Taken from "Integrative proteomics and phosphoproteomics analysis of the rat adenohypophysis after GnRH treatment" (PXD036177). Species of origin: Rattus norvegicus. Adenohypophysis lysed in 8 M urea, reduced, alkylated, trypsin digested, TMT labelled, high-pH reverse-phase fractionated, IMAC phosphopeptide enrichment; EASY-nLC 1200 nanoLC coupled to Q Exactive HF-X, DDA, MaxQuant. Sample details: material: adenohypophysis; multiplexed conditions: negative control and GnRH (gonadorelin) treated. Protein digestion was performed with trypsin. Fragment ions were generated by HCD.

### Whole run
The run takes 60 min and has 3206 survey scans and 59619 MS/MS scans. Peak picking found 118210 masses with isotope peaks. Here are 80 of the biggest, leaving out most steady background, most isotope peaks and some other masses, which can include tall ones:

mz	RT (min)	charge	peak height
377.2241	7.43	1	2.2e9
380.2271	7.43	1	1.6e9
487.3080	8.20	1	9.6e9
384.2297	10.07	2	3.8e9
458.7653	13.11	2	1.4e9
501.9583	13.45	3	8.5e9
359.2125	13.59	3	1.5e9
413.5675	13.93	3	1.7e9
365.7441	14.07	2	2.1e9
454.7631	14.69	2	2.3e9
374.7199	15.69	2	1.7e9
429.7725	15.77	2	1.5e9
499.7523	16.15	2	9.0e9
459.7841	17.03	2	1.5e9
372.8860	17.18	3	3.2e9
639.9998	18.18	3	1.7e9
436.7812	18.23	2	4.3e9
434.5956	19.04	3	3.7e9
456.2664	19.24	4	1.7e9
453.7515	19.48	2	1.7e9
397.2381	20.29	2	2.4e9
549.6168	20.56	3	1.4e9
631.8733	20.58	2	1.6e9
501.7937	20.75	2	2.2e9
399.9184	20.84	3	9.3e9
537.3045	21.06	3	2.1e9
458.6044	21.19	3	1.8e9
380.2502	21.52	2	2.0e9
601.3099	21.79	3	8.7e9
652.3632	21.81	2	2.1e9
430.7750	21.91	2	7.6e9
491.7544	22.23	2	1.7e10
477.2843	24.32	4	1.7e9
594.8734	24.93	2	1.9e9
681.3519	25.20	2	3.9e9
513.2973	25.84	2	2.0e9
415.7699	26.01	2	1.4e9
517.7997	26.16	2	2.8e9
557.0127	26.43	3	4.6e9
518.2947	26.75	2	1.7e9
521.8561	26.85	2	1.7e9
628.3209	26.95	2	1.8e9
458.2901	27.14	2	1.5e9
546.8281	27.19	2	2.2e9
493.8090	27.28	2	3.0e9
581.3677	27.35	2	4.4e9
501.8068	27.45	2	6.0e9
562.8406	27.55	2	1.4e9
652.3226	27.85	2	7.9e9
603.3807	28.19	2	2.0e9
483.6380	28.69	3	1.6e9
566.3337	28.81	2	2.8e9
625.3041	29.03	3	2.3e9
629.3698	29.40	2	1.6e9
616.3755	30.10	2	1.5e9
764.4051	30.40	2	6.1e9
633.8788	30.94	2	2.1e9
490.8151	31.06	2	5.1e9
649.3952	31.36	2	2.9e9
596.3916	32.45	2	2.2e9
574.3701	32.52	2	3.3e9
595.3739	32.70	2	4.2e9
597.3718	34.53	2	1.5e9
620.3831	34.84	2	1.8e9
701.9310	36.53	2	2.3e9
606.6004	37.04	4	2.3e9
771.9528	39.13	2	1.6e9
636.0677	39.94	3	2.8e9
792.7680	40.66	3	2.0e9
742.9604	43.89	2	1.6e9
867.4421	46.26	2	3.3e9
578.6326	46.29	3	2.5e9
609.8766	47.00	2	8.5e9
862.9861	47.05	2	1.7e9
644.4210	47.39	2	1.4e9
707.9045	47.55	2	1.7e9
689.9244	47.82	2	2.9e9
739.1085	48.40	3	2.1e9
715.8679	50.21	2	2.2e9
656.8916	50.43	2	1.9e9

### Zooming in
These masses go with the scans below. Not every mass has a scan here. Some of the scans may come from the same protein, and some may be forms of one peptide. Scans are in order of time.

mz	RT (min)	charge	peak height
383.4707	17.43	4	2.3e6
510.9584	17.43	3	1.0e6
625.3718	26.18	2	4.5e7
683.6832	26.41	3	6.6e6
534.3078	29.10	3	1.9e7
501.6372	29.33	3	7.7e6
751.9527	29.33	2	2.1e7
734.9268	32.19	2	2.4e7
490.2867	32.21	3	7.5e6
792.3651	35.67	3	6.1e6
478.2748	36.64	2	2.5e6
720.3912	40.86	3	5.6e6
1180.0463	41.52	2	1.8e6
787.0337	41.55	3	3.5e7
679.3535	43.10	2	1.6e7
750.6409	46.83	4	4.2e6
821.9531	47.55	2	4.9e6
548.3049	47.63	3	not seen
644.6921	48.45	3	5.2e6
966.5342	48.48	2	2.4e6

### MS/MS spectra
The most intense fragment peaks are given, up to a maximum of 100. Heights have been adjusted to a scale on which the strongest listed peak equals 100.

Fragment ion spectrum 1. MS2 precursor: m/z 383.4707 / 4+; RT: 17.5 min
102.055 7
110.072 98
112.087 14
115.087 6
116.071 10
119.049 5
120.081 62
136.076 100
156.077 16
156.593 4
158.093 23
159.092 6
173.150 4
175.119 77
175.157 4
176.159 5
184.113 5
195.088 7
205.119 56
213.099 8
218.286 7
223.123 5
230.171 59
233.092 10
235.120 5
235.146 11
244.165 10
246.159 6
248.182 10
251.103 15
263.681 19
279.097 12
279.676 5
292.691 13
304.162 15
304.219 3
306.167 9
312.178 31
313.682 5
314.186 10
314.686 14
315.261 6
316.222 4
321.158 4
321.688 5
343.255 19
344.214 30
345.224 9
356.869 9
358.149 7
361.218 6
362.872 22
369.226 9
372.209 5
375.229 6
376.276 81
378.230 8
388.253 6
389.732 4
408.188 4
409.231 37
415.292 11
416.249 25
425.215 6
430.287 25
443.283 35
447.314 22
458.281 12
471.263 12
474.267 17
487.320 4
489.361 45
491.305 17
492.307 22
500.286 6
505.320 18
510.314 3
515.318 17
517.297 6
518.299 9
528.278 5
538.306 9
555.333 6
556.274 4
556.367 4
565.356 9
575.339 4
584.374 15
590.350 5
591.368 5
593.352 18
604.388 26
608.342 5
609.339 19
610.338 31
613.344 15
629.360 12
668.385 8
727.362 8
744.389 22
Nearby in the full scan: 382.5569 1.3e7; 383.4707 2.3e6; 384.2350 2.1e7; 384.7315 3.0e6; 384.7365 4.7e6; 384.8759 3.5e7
What it could be: {"[TMT6plex]-NVFYGHHAK[TMT6plex]": "firm"}
Ions assigned: Imm-H (110.072), Imm-F (120.081), Imm-Y (136.076), whole tag (230.171), y3^2+ (292.691), a1 (316.222), b1 (344.214), int(YGH) (358.149), y4^2+ (361.218), y1 (376.276), y5^2+ (389.732), a2 (415.292), y2-NH3 (430.287), b2 (443.283), y2 (447.314), y6^2+ (471.263), y3 (584.374), b3 (590.350)

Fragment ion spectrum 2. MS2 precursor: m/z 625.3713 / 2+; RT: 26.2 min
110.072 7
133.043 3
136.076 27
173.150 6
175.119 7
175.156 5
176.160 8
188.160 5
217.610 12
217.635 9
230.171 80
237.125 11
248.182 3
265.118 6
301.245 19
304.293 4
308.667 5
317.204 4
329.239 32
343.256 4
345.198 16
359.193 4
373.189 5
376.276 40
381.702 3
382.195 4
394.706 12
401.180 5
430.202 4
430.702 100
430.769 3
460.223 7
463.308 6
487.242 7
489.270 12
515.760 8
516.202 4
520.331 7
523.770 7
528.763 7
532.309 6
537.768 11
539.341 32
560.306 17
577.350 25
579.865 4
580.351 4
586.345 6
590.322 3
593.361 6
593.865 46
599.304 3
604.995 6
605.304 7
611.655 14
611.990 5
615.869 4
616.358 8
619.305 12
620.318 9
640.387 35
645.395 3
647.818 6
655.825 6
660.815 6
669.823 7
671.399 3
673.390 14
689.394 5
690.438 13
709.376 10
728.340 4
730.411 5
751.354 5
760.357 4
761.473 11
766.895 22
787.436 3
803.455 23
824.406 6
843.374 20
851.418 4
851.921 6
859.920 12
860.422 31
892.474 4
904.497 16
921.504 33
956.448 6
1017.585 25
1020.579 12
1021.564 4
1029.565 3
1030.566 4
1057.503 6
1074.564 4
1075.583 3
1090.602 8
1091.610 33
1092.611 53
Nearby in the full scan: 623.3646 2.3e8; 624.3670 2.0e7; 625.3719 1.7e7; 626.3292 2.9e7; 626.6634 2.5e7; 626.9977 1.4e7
What it could be: {"[TMT6plex]-VC[Carbamidomethyl]ALGGSK[TMT6plex]": "firm"}
Ions assigned: Imm-C(cam) (133.043), whole tag (230.171), a1 (301.245), b1 (329.239), y1 (376.276), y2 (463.308), b2 (489.270), y3 (520.331), a3 (532.309), b3 (560.306), y4 (577.350), precursor-H2O^2+ (616.358), a4 (645.395), b4 (673.390), y5 (690.438), b5 (730.411), y6 (761.473), b6 (787.436), y7 (921.504)

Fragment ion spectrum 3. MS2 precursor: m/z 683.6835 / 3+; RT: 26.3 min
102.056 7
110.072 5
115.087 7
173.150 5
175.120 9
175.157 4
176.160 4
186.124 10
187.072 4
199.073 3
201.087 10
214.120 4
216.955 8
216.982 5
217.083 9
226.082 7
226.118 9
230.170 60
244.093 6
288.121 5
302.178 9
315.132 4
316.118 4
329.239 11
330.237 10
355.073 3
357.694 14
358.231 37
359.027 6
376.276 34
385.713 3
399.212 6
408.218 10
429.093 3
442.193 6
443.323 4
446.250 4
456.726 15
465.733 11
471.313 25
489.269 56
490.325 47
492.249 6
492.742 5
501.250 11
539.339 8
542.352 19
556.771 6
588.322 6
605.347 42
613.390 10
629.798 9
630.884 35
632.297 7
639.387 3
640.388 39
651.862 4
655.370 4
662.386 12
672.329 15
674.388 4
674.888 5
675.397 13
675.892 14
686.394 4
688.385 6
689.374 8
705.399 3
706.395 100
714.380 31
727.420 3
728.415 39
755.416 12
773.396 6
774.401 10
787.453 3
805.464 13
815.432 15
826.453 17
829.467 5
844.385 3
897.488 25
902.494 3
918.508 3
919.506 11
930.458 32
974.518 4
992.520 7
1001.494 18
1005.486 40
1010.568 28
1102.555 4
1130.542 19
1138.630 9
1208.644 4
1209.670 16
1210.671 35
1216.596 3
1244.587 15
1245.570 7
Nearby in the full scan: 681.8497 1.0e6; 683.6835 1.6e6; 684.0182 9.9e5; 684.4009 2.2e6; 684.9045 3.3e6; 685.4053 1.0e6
What it could be: {"[TMT6plex]-VC[Carbamidomethyl]PQTDAENVTDNK[TMT6plex]": "firm"}
Ions assigned: Imm-E (102.056), whole tag (230.170), int(TDA) (288.121), int(AEN) (315.132), b1 (329.239), y1 (376.276), int(PQTD) (442.193), b2 (489.269), y2 (490.325), y3-NH3 (588.322), y3 (605.347), y4-H2O (688.385), y4-NH3 (689.374), y4 (706.395), b4 (714.380), y5-H2O (787.453), y5 (805.464), b5 (815.432), y6 (919.506), b6 (930.458), b7 (1001.494), y8-NH3 (1102.555), b8 (1130.542), y9-H2O (1216.596), b9 (1244.587)

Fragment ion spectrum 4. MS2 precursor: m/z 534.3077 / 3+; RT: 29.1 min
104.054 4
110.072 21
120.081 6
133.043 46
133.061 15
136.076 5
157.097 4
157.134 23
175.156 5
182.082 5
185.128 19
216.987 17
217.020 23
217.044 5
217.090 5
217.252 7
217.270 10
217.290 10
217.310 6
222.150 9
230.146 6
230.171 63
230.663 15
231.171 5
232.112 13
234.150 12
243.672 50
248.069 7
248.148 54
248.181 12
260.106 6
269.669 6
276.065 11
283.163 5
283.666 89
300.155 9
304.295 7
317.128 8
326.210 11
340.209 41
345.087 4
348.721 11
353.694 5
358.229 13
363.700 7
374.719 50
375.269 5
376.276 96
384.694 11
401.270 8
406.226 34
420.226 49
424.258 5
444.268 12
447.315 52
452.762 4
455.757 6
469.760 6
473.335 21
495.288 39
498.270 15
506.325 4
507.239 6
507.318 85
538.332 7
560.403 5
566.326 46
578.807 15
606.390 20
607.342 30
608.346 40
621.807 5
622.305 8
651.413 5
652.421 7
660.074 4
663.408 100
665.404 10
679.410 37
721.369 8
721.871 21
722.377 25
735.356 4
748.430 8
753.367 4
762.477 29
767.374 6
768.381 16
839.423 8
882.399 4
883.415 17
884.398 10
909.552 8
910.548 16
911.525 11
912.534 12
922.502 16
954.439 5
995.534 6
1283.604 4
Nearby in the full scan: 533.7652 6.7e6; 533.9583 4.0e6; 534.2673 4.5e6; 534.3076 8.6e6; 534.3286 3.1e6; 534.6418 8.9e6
What it could be: {"[TMT6plex]-QHALC[Carbamidomethyl]VGVMK[TMT6plex]": "firm"}
Ions assigned: Imm-M (104.054), Imm-H (110.072), Imm-C(cam) (133.043), int(VG) (157.097), int(AL-CO) (157.134), int(AL) (185.128), whole tag (230.171), int(C[Carbamidomethyl]V-CO) (232.112), b2^2+ (248.148), int(C[Carbamidomethyl]V) (260.106), b3^2+ (283.666), int(C[Carbamidomethyl]VG) (317.128), b4^2+ (340.209), b1 (358.229), y1 (376.276), b5^2+ (420.226), b6^2+ (469.760), b2 (495.288), b7^2+ (498.270), y2 (507.318), a3 (538.332), b3 (566.326), y3 (606.390), a4 (651.413), y4 (663.408), b4 (679.410), y5 (762.477), y6 (922.502), b7 (995.534)

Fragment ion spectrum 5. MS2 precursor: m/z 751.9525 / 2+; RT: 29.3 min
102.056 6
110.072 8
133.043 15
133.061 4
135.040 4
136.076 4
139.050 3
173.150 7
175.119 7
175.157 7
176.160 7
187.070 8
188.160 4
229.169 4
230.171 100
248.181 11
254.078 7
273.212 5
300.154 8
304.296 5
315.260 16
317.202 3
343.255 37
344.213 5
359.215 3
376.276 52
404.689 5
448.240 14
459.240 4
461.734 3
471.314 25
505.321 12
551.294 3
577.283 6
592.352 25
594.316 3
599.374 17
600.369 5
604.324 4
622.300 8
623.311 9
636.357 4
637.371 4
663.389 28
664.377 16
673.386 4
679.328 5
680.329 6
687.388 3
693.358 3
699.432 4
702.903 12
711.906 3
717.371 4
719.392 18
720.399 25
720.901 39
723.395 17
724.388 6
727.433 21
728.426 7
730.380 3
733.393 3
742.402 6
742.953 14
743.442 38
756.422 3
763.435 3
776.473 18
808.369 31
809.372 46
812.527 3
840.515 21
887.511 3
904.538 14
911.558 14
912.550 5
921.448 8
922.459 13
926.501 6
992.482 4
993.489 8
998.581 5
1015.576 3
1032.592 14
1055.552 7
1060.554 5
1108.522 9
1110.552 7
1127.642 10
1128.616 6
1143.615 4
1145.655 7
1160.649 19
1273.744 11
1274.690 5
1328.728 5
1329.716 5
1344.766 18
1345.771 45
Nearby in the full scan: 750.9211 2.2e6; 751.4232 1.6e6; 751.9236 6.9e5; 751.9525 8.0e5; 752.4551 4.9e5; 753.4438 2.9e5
What it could be: {"[TMT6plex]-LQQQLASEK[TMT6plex]": "firm"}
Ions assigned: Imm-E (102.056), whole tag (230.171), a1 (315.260), b1 (343.255), y1 (376.276), b2 (471.314), y2 (505.321), y3 (592.352), b3 (599.374), y4 (663.389), a4 (699.432), b4 (727.433), precursor-H2O^2+ (742.953), precursor-NH3^2+ (743.442), y5 (776.473), a5 (812.527), b5 (840.515), y6-NH3 (887.511), y6 (904.538), b6 (911.558), b7 (998.581), y7 (1032.592), y8-NH3 (1143.615), y8 (1160.649)

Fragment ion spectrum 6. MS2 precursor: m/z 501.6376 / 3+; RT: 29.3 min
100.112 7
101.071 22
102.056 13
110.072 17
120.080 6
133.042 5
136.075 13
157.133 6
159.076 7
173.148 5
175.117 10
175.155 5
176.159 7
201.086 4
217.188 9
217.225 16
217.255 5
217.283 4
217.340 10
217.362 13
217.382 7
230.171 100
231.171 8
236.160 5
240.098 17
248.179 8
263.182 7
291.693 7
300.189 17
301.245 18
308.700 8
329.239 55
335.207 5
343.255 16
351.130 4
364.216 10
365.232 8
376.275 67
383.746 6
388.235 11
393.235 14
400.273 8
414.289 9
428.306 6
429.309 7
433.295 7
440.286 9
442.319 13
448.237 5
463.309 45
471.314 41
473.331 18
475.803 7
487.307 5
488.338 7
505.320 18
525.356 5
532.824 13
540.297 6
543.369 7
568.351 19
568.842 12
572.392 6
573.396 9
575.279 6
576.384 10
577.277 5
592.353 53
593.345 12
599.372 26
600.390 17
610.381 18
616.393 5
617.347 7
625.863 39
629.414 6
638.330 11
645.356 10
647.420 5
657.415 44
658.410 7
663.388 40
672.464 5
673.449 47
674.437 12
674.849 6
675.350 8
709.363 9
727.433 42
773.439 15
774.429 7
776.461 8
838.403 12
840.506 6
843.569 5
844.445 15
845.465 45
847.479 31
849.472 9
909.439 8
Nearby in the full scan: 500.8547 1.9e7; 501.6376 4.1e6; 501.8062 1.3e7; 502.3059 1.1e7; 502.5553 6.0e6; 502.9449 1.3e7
Same neutral mass as scan 5, in a different charge state and at about the same time. The peaks in common include that scan's b2, b3, b4, b5, y1, y2, y3 and y4.
What it could be: {"[TMT6plex]-LQQQLASEK[TMT6plex]": "firm"}
Ions assigned: Imm-Q (101.071), Imm-E (102.056), whole tag (230.171), b1 (343.255), y1 (376.275), b2 (471.314), y2-H2O (487.307), y2 (505.320), y3 (592.353), b3 (599.372), y4 (663.388), b4 (727.433), b5 (840.506)

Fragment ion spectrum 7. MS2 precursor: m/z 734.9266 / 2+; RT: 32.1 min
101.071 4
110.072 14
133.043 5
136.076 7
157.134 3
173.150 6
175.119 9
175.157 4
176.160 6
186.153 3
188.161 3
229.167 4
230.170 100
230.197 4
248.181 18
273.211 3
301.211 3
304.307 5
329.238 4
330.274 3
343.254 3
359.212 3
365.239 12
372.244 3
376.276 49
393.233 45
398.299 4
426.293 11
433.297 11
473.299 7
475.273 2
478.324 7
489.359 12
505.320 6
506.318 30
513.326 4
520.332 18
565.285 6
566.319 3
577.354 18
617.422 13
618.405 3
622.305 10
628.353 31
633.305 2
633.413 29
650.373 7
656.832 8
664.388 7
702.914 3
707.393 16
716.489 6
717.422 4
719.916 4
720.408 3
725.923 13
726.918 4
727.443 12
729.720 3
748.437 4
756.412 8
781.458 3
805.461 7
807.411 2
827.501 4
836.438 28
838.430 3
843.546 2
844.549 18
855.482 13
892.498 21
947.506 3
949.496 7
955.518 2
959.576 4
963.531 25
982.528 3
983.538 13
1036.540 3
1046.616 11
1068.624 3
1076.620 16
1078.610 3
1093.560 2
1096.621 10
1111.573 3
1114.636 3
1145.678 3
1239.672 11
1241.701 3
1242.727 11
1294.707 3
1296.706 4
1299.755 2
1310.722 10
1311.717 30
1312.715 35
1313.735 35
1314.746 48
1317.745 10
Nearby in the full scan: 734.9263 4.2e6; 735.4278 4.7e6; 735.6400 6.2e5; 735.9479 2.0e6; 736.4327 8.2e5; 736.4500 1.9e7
What it could be: {"[TMT6plex]-YIASGDISGK[TMT6plex]": "firm"}
Ions assigned: Imm-Y (136.076), whole tag (230.170), a1 (365.239), y1 (376.276), b1 (393.233), y2 (433.297), a2 (478.324), b2 (506.318), y3 (520.332), b3 (577.354), y4 (633.413), b4 (664.388), precursor-H2O^2+ (725.923), y5 (748.437), y6 (805.461), b6 (836.438), y7 (892.498), y8 (963.531), y9 (1076.620)

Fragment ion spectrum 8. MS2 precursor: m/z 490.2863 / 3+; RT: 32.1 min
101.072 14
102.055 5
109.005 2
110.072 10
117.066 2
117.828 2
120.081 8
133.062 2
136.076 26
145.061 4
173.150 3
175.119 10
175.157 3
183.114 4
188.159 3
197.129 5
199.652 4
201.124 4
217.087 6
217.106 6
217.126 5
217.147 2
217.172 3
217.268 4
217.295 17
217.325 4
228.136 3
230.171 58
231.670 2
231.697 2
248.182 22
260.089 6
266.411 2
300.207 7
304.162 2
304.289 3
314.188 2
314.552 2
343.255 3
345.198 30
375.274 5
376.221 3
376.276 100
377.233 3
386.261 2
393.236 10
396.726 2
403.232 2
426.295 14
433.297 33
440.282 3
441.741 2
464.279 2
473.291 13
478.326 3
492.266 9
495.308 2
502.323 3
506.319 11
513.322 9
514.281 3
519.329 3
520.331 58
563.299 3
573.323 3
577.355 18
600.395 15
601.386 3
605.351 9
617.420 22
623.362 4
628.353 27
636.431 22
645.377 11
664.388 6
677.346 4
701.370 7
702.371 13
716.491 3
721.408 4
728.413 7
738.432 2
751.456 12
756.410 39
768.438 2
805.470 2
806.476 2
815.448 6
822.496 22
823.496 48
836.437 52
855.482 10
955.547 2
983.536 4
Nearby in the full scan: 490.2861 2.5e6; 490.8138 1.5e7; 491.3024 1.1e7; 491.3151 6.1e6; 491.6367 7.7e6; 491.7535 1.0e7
The same neutral mass as scan 7, in a different charge state and at about the same time. Recurring here: that scan's b2, b3, b4, b6, y1, y2, y3 and y6.
What it could be: {"[TMT6plex]-YIASGDISGK[TMT6plex]": "firm"}
Ions assigned: Imm-Y (136.076), whole tag (230.171), int(SGD) (260.089), y1 (376.276), b1 (393.236), y6^2+ (403.232), y2 (433.297), a2 (478.326), y3-H2O (502.323), b2 (506.319), y3 (520.331), b3 (577.355), b4 (664.388), b5 (721.408), y6 (805.470), b6 (836.437)

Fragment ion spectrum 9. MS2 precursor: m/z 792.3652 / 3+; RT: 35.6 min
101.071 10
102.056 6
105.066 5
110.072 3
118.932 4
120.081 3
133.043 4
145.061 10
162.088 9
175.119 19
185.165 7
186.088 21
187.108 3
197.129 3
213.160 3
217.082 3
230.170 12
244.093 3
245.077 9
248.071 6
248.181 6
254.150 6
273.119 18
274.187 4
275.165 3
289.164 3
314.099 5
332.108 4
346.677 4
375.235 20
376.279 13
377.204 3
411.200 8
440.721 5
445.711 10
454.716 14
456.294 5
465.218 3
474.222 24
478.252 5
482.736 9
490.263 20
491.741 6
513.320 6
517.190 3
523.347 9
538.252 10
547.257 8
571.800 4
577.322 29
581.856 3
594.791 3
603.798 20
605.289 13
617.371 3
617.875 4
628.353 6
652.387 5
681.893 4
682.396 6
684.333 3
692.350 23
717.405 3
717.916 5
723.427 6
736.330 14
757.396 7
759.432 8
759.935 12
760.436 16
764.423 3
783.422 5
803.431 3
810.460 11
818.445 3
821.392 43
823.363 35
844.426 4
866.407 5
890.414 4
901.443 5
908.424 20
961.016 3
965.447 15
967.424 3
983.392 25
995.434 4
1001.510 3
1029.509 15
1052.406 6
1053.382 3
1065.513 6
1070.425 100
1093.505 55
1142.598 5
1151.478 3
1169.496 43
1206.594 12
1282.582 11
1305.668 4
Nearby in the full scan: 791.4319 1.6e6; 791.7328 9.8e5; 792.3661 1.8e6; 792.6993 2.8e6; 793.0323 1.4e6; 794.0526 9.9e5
What it could be: {"[TMT6plex]-M[Oxidation]TVDESGQLVSC[Carbamidomethyl]SMDDTVR": "firm"}
Ions assigned: Imm-Q (101.071), Imm-E (102.056), Imm-C(cam) (133.043), int(SG) (145.061), y1 (175.119), int(LV-CO) (185.165), int(GQ) (186.088), int(VS) (187.108), int(LV) (213.160), int(ES) (217.082), whole tag (230.170), int(DE) (245.077), int(SC[Carbamidomethyl]) (248.071), int(SGQ) (273.119), y2 (274.187), int(DES-H2O) (314.099), int(DES) (332.108), y3 (375.235), b1 (377.204), b2 (478.252), y4 (490.263), b3 (577.322), y5 (605.289), b4-CH4SO (628.353), b4 (692.350), y6 (736.330), b5-CH4SO (757.396), b5 (821.392), y7 (823.363), b6-CH4SO (844.426), b6-H2O (890.414), b7-CH4SO (901.443), b6 (908.424), b7 (965.447), y8 (983.392), b8-CH4SO (1029.509), y9-H2O (1052.406), a8 (1065.513), y9 (1070.425), b8 (1093.505), b9-CH4SO (1142.598), y10-H2O (1151.478), y10 (1169.496), b9 (1206.594), y11 (1282.582), b10 (1305.668)

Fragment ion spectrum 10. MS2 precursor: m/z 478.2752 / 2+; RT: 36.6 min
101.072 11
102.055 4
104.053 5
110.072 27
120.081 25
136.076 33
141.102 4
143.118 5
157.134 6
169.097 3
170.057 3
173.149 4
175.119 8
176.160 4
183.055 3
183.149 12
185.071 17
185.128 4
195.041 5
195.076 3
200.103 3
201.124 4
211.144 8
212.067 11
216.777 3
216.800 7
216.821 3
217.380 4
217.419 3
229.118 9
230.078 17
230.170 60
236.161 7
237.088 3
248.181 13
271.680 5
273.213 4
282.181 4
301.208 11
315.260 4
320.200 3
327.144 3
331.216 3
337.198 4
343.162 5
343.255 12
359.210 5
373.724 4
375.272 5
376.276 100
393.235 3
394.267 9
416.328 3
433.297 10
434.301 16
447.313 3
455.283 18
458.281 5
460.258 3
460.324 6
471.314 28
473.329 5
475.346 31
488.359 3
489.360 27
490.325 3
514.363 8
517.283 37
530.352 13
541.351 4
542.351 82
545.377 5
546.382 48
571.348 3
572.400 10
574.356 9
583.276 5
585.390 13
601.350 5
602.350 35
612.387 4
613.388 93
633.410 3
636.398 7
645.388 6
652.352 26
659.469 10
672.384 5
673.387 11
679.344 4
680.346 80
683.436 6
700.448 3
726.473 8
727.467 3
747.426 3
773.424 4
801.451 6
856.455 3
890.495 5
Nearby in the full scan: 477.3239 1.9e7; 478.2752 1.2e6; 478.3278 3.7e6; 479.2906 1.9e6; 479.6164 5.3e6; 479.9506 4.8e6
What it could be: no confident match

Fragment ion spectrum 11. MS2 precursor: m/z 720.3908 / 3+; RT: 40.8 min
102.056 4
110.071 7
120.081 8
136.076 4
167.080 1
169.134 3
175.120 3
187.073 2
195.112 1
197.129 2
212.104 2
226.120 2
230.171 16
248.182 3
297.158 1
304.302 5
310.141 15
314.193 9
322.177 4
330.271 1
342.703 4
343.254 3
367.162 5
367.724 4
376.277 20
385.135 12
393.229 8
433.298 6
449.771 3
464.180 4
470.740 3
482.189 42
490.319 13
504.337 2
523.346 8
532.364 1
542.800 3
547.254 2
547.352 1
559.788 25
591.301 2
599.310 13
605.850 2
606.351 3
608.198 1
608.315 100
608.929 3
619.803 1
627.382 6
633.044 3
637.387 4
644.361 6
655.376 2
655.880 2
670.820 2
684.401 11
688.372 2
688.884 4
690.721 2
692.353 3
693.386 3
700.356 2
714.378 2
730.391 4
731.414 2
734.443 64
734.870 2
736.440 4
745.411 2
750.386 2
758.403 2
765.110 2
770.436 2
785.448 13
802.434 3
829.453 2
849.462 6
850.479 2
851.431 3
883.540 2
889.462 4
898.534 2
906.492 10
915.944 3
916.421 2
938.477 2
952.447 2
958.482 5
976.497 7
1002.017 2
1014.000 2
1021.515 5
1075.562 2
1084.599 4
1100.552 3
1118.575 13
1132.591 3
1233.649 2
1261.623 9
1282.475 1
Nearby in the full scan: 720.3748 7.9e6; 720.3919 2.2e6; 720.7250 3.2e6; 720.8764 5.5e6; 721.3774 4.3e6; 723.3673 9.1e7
What it could be: {"[TMT6plex]-LWDTGSSVGEITGHNK[TMT6plex]": "firm"}
Ions assigned: Imm-E (102.056), Imm-H (110.071), whole tag (230.171), y3^2+ (314.193), y4^2+ (342.703), b1 (343.254), y1 (376.277), y5^2+ (393.229), y6^2+ (449.771), y2 (490.319), y8^2+ (542.800), y3 (627.382), b3 (644.361), y4 (684.401), precursor-H2O^3+ (714.378), b4 (745.411), y13^2+ (758.403), y5 (785.448), b5 (802.434), b6 (889.462), y6 (898.534), b7-H2O (958.482), b7 (976.497), b8 (1075.562), y8 (1084.599), b9 (1132.591), b10 (1261.623)

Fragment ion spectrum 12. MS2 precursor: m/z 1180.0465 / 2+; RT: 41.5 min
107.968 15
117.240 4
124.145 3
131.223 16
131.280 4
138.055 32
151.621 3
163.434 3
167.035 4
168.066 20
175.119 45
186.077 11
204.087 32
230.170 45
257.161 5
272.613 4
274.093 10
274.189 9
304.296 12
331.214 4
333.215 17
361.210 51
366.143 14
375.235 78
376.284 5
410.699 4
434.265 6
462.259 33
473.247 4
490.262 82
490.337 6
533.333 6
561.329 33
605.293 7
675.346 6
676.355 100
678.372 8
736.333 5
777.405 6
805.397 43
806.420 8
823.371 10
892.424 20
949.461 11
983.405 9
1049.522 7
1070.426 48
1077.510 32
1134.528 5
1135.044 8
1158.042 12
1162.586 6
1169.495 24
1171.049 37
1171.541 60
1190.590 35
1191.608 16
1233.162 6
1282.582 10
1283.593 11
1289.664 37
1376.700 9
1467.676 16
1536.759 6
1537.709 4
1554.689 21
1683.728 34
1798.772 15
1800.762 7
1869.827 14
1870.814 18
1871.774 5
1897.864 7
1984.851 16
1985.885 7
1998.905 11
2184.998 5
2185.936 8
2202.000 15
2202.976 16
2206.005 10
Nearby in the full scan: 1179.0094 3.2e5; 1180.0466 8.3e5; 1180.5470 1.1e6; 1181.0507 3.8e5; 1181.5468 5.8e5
Compared with scan 9, this peptide measures about 16.00 Da lighter. Shared peaks include that scan's y4, y5, y6, y7, y8, y9, y10 and y11. Shifted by that mass: that scan's b1 to 361.210, b2 to 462.259, b3 to 561.329, b4 to 676.355, b5 to 805.397.
What it could be: {"[TMT6plex]-MTVDESGQLVSC[Carbamidomethyl]SMDDTVR": "firm"}
Ions assigned: y1 (175.119), whole tag (230.170), y2-NH3 (257.161), y2 (274.189), a1 (333.215), b1 (361.210), y3 (375.235), a2 (434.265), b2 (462.259), y4 (490.262), a3 (533.333), b3 (561.329), y5 (605.293), b4 (676.355), y6 (736.333), a5 (777.405), b5 (805.397), y7 (823.371), b6 (892.424), b7 (949.461), y8 (983.405), a8 (1049.522), y9 (1070.426), b8 (1077.510), y10 (1169.495), precursor-H2O^2+ (1171.049), precursor-NH3^2+ (1171.541), b9 (1190.590), y11 (1282.582), y11 isotope (1283.593), b10 (1289.664), b11 (1376.700), y13 (1467.676), y14 (1554.689), y15 (1683.728), y16 (1798.772), b15 (1869.827), b15 isotope (1870.814), b16 (1984.851), y18 (1998.905), b18 (2184.998)

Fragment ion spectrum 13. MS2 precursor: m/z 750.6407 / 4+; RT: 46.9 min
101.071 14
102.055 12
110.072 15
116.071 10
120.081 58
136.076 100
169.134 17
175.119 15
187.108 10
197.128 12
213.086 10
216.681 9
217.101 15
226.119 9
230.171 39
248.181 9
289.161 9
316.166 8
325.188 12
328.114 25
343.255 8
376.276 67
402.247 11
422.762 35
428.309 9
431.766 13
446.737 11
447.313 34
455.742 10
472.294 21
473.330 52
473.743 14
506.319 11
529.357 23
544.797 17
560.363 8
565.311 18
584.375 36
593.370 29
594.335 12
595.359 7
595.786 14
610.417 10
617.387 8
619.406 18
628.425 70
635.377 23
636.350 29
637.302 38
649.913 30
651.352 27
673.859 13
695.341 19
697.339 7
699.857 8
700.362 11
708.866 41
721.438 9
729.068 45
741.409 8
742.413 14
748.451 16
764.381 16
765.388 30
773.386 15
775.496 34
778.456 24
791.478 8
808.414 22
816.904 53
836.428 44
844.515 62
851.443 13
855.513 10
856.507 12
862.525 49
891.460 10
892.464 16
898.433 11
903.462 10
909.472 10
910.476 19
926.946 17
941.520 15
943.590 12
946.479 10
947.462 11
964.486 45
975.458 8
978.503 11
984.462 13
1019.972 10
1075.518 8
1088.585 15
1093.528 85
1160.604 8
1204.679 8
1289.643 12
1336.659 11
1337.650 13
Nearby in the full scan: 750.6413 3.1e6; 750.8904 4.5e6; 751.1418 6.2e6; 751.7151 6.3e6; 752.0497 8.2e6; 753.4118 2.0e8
Relative to scan 1, this peptide measures about 1468.68 Da heavier. Recurring here: scan 1's y1, y2 and y3.
What it could be: {"[TMT6plex]-VVTVFSVADGYSEN[Deamidated]NVFYGHHAK[TMT6plex]": "good", "[TMT6plex]-VVTVFSVADGYSENN[Deamidated]VFYGHHAK[TMT6plex]": "speculative"}
Positional isomers that this scan does not fully resolve.
Ions assigned, assuming the first: Imm-E (102.055), Imm-H (110.072), Imm-F (120.081), Imm-Y (136.076), int(SV) (187.108), whole tag (230.171), y1 (376.276), b2 (428.309), y2 (447.313), b3 (529.357), y7^2+ (544.797), y3 (584.375), y8^2+ (594.335), b4-H2O (610.417), b4 (628.425), y9^2+ (651.352), y10-NH3^2+ (700.362), y10^2+ (708.866), y4 (721.438), y11-H2O^2+ (764.381), y11^2+ (773.386), b5 (775.496), y5 (778.456), y12^2+ (816.904), b6-H2O (844.515), b6 (862.525), y13^2+ (898.433), y14^2+ (926.946), y6 (941.520), b7-H2O (943.590), y15-H2O^2+ (975.458), y15^2+ (984.462), y16^2+ (1019.972), y7 (1088.585), b10 (1204.679)

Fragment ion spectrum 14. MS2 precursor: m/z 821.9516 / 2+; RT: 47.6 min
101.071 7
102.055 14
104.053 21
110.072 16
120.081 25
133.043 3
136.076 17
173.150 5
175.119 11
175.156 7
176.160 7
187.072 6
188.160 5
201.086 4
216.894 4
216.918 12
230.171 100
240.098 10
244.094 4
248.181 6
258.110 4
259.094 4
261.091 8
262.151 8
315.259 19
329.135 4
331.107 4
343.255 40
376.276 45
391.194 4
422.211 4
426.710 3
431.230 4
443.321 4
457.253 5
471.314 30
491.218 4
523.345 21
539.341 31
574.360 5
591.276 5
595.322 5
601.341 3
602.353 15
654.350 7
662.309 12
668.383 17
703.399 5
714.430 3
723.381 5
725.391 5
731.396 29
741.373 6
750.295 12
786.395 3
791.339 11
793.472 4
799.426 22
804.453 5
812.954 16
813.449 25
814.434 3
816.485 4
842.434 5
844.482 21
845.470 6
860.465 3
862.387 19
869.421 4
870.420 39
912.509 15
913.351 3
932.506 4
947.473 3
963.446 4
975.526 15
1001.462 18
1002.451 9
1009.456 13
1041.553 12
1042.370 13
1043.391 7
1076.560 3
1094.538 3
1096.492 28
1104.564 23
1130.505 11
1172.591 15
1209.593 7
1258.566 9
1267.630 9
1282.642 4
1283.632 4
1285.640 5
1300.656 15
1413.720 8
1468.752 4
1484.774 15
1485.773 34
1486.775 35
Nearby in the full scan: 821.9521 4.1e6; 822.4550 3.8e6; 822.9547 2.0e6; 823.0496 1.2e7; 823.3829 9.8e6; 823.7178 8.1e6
What it could be: {"[TMT6plex]-LQMELMEYK[TMT6plex]": "firm"}
Ions assigned: Imm-Q (101.071), Imm-E (102.055), Imm-M (104.053), Imm-Y (136.076), whole tag (230.171), a1 (315.259), b1 (343.255), y1 (376.276), a2 (443.321), b2 (471.314), y2 (539.341), a3 (574.360), b3 (602.353), y3 (668.383), a4 (703.399), b4 (731.396), y4 (799.426), precursor-H2O^2+ (812.954), precursor-H2O^2+ isotope (813.449), a5 (816.485), b5 (844.482), y5 (912.509), b6 (975.526), y6 (1041.553), b7 (1104.564), y7 (1172.591), b8 (1267.630), y8-H2O (1282.642), y8-NH3 (1283.632), y8 (1300.656)

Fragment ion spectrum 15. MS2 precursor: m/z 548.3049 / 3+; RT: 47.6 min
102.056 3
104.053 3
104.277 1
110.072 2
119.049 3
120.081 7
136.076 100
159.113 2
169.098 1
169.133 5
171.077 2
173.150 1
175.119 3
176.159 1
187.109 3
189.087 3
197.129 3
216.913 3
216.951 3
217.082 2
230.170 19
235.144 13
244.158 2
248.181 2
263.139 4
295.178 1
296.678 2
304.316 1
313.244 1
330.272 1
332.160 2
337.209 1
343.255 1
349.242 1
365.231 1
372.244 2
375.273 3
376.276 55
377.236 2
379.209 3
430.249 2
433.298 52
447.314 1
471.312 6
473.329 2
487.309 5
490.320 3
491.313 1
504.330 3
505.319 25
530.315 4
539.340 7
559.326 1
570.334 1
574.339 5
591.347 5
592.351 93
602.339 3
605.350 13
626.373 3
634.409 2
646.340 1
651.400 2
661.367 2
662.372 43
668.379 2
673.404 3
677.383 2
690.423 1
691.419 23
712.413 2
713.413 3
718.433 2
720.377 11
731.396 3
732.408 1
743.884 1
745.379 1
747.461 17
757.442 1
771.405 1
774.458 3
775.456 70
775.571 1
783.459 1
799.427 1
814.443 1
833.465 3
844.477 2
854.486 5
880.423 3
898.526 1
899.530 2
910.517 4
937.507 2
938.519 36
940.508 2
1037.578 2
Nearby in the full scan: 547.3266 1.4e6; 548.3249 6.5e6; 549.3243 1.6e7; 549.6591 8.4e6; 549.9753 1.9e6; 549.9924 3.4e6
Same neutral mass as scan 14, at another charge and at about the same time. Recurring here: that scan's b1, b2, b4, b5, y1, y2, y3 and y4.
What it could be: {"[TMT6plex]-LQMELMEYK[TMT6plex]": "firm"}
Ions assigned: Imm-E (102.056), Imm-M (104.053), Imm-Y (136.076), whole tag (230.170), b1 (343.255), y1 (376.276), b2 (471.312), y2 (539.340), y3 (668.379), b4 (731.396), y4 (799.427), b5 (844.477)

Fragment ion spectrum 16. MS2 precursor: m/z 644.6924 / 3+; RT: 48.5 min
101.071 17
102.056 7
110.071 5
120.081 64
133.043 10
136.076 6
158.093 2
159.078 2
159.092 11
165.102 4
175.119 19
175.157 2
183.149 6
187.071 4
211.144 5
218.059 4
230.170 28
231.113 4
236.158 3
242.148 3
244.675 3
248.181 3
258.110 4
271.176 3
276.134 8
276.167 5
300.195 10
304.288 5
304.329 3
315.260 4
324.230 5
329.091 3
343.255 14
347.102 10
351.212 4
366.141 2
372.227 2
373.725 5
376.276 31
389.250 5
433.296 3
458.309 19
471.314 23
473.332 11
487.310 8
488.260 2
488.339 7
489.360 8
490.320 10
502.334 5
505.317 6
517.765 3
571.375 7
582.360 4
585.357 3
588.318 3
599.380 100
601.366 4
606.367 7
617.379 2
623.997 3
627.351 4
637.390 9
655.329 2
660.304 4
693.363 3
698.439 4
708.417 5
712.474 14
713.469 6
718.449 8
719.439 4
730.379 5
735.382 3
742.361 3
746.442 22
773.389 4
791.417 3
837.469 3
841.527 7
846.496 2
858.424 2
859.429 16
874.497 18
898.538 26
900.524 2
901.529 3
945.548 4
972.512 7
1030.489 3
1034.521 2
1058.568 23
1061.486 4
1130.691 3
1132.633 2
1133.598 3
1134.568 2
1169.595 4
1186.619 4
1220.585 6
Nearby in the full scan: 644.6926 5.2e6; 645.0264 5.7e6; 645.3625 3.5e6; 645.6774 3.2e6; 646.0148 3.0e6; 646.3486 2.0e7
What it could be: {"[TMT6plex]-LQQFQC[Carbamidomethyl]GELPLLTR": "firm"}
Ions assigned: Imm-Q (101.071), Imm-E (102.056), Imm-F (120.081), Imm-C(cam) (133.043), y1-NH3 (158.093), int(GE-CO) (159.078), y1 (175.119), int(LP-CO) (183.149), int(GE) (187.071), int(LP) (211.144), int(C[Carbamidomethyl]G) (218.059), whole tag (230.170), int(QF) (276.134), y2 (276.167), y5^2+ (300.195), a1 (315.260), int(LPL) (324.230), int(C[Carbamidomethyl]GE-H2O) (329.091), b1 (343.255), int(C[Carbamidomethyl]GE) (347.102), y3-NH3 (372.227), y3 (389.250), b2 (471.314), y4 (502.334), a3 (571.375), y5-NH3 (582.360), b3 (599.380), y6 (712.474), a4 (718.449), b4 (746.442), y7 (841.527), b5 (874.497), y8 (898.538), b6 (1034.521), y9 (1058.568), y10-NH3 (1169.595), y10 (1186.619), b8 (1220.585)

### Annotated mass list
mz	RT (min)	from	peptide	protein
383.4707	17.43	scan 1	[TMT6plex]-NVFYGHHAK[TMT6plex]	Wdr1
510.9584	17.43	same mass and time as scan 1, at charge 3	[TMT6plex]-NVFYGHHAK[TMT6plex]	Wdr1
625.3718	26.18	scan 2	[TMT6plex]-VC[Carbamidomethyl]ALGGSK[TMT6plex]	Wdr1
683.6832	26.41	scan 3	[TMT6plex]-VC[Carbamidomethyl]PQTDAENVTDNK[TMT6plex]	Kif21a
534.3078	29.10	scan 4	[TMT6plex]-QHALC[Carbamidomethyl]VGVMK[TMT6plex]	Mcts1
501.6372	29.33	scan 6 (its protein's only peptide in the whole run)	[TMT6plex]-LQQQLASEK[TMT6plex]	Hap1 (rests on one peptide)
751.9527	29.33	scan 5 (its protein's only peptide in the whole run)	[TMT6plex]-LQQQLASEK[TMT6plex]	Hap1 (rests on one peptide)
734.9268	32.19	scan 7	[TMT6plex]-YIASGDISGK[TMT6plex]	Wdr1
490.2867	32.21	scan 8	[TMT6plex]-YIASGDISGK[TMT6plex]	Wdr1
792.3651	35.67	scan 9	[TMT6plex]-M[Oxidation]TVDESGQLVSC[Carbamidomethyl]SMDDTVR	Wdr1
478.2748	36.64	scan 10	not assigned	-
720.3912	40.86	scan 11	[TMT6plex]-LWDTGSSVGEITGHNK[TMT6plex]	Wdr1
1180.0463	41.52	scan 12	[TMT6plex]-MTVDESGQLVSC[Carbamidomethyl]SMDDTVR	Wdr1
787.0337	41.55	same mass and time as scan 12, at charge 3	[TMT6plex]-MTVDESGQLVSC[Carbamidomethyl]SMDDTVR	Wdr1
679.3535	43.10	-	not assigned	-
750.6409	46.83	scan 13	[TMT6plex]-VVTVFSVADGYSEN[Deamidated]NVFYGHHAK[TMT6plex] (site uncertain)	Wdr1
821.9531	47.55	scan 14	[TMT6plex]-LQMELMEYK[TMT6plex]	Kif21a
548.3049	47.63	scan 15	[TMT6plex]-LQMELMEYK[TMT6plex]	Kif21a
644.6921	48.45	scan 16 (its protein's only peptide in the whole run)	[TMT6plex]-LQQFQC[Carbamidomethyl]GELPLLTR	Ctc1 (rests on one peptide)
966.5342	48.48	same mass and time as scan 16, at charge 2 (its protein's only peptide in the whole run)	[TMT6plex]-LQQFQC[Carbamidomethyl]GELPLLTR	Ctc1 (rests on one peptide)

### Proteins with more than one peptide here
- Scans 1, 2, 7, 8, 9, 11, 12 and 13: 6 peptides of WD repeat-containing protein 1 (Wdr1, Q5RKI0). These scans cover residues 72-81, 132-147, 224-231, 371-389 and 512-534 of its 606 residues.
- Scans 3, 14 and 15: 2 peptides of Kinesin-like protein KIF21A (Kif21a, D3ZCG2). These scans cover residues 239-252 and 396-404 of its 1672 residues.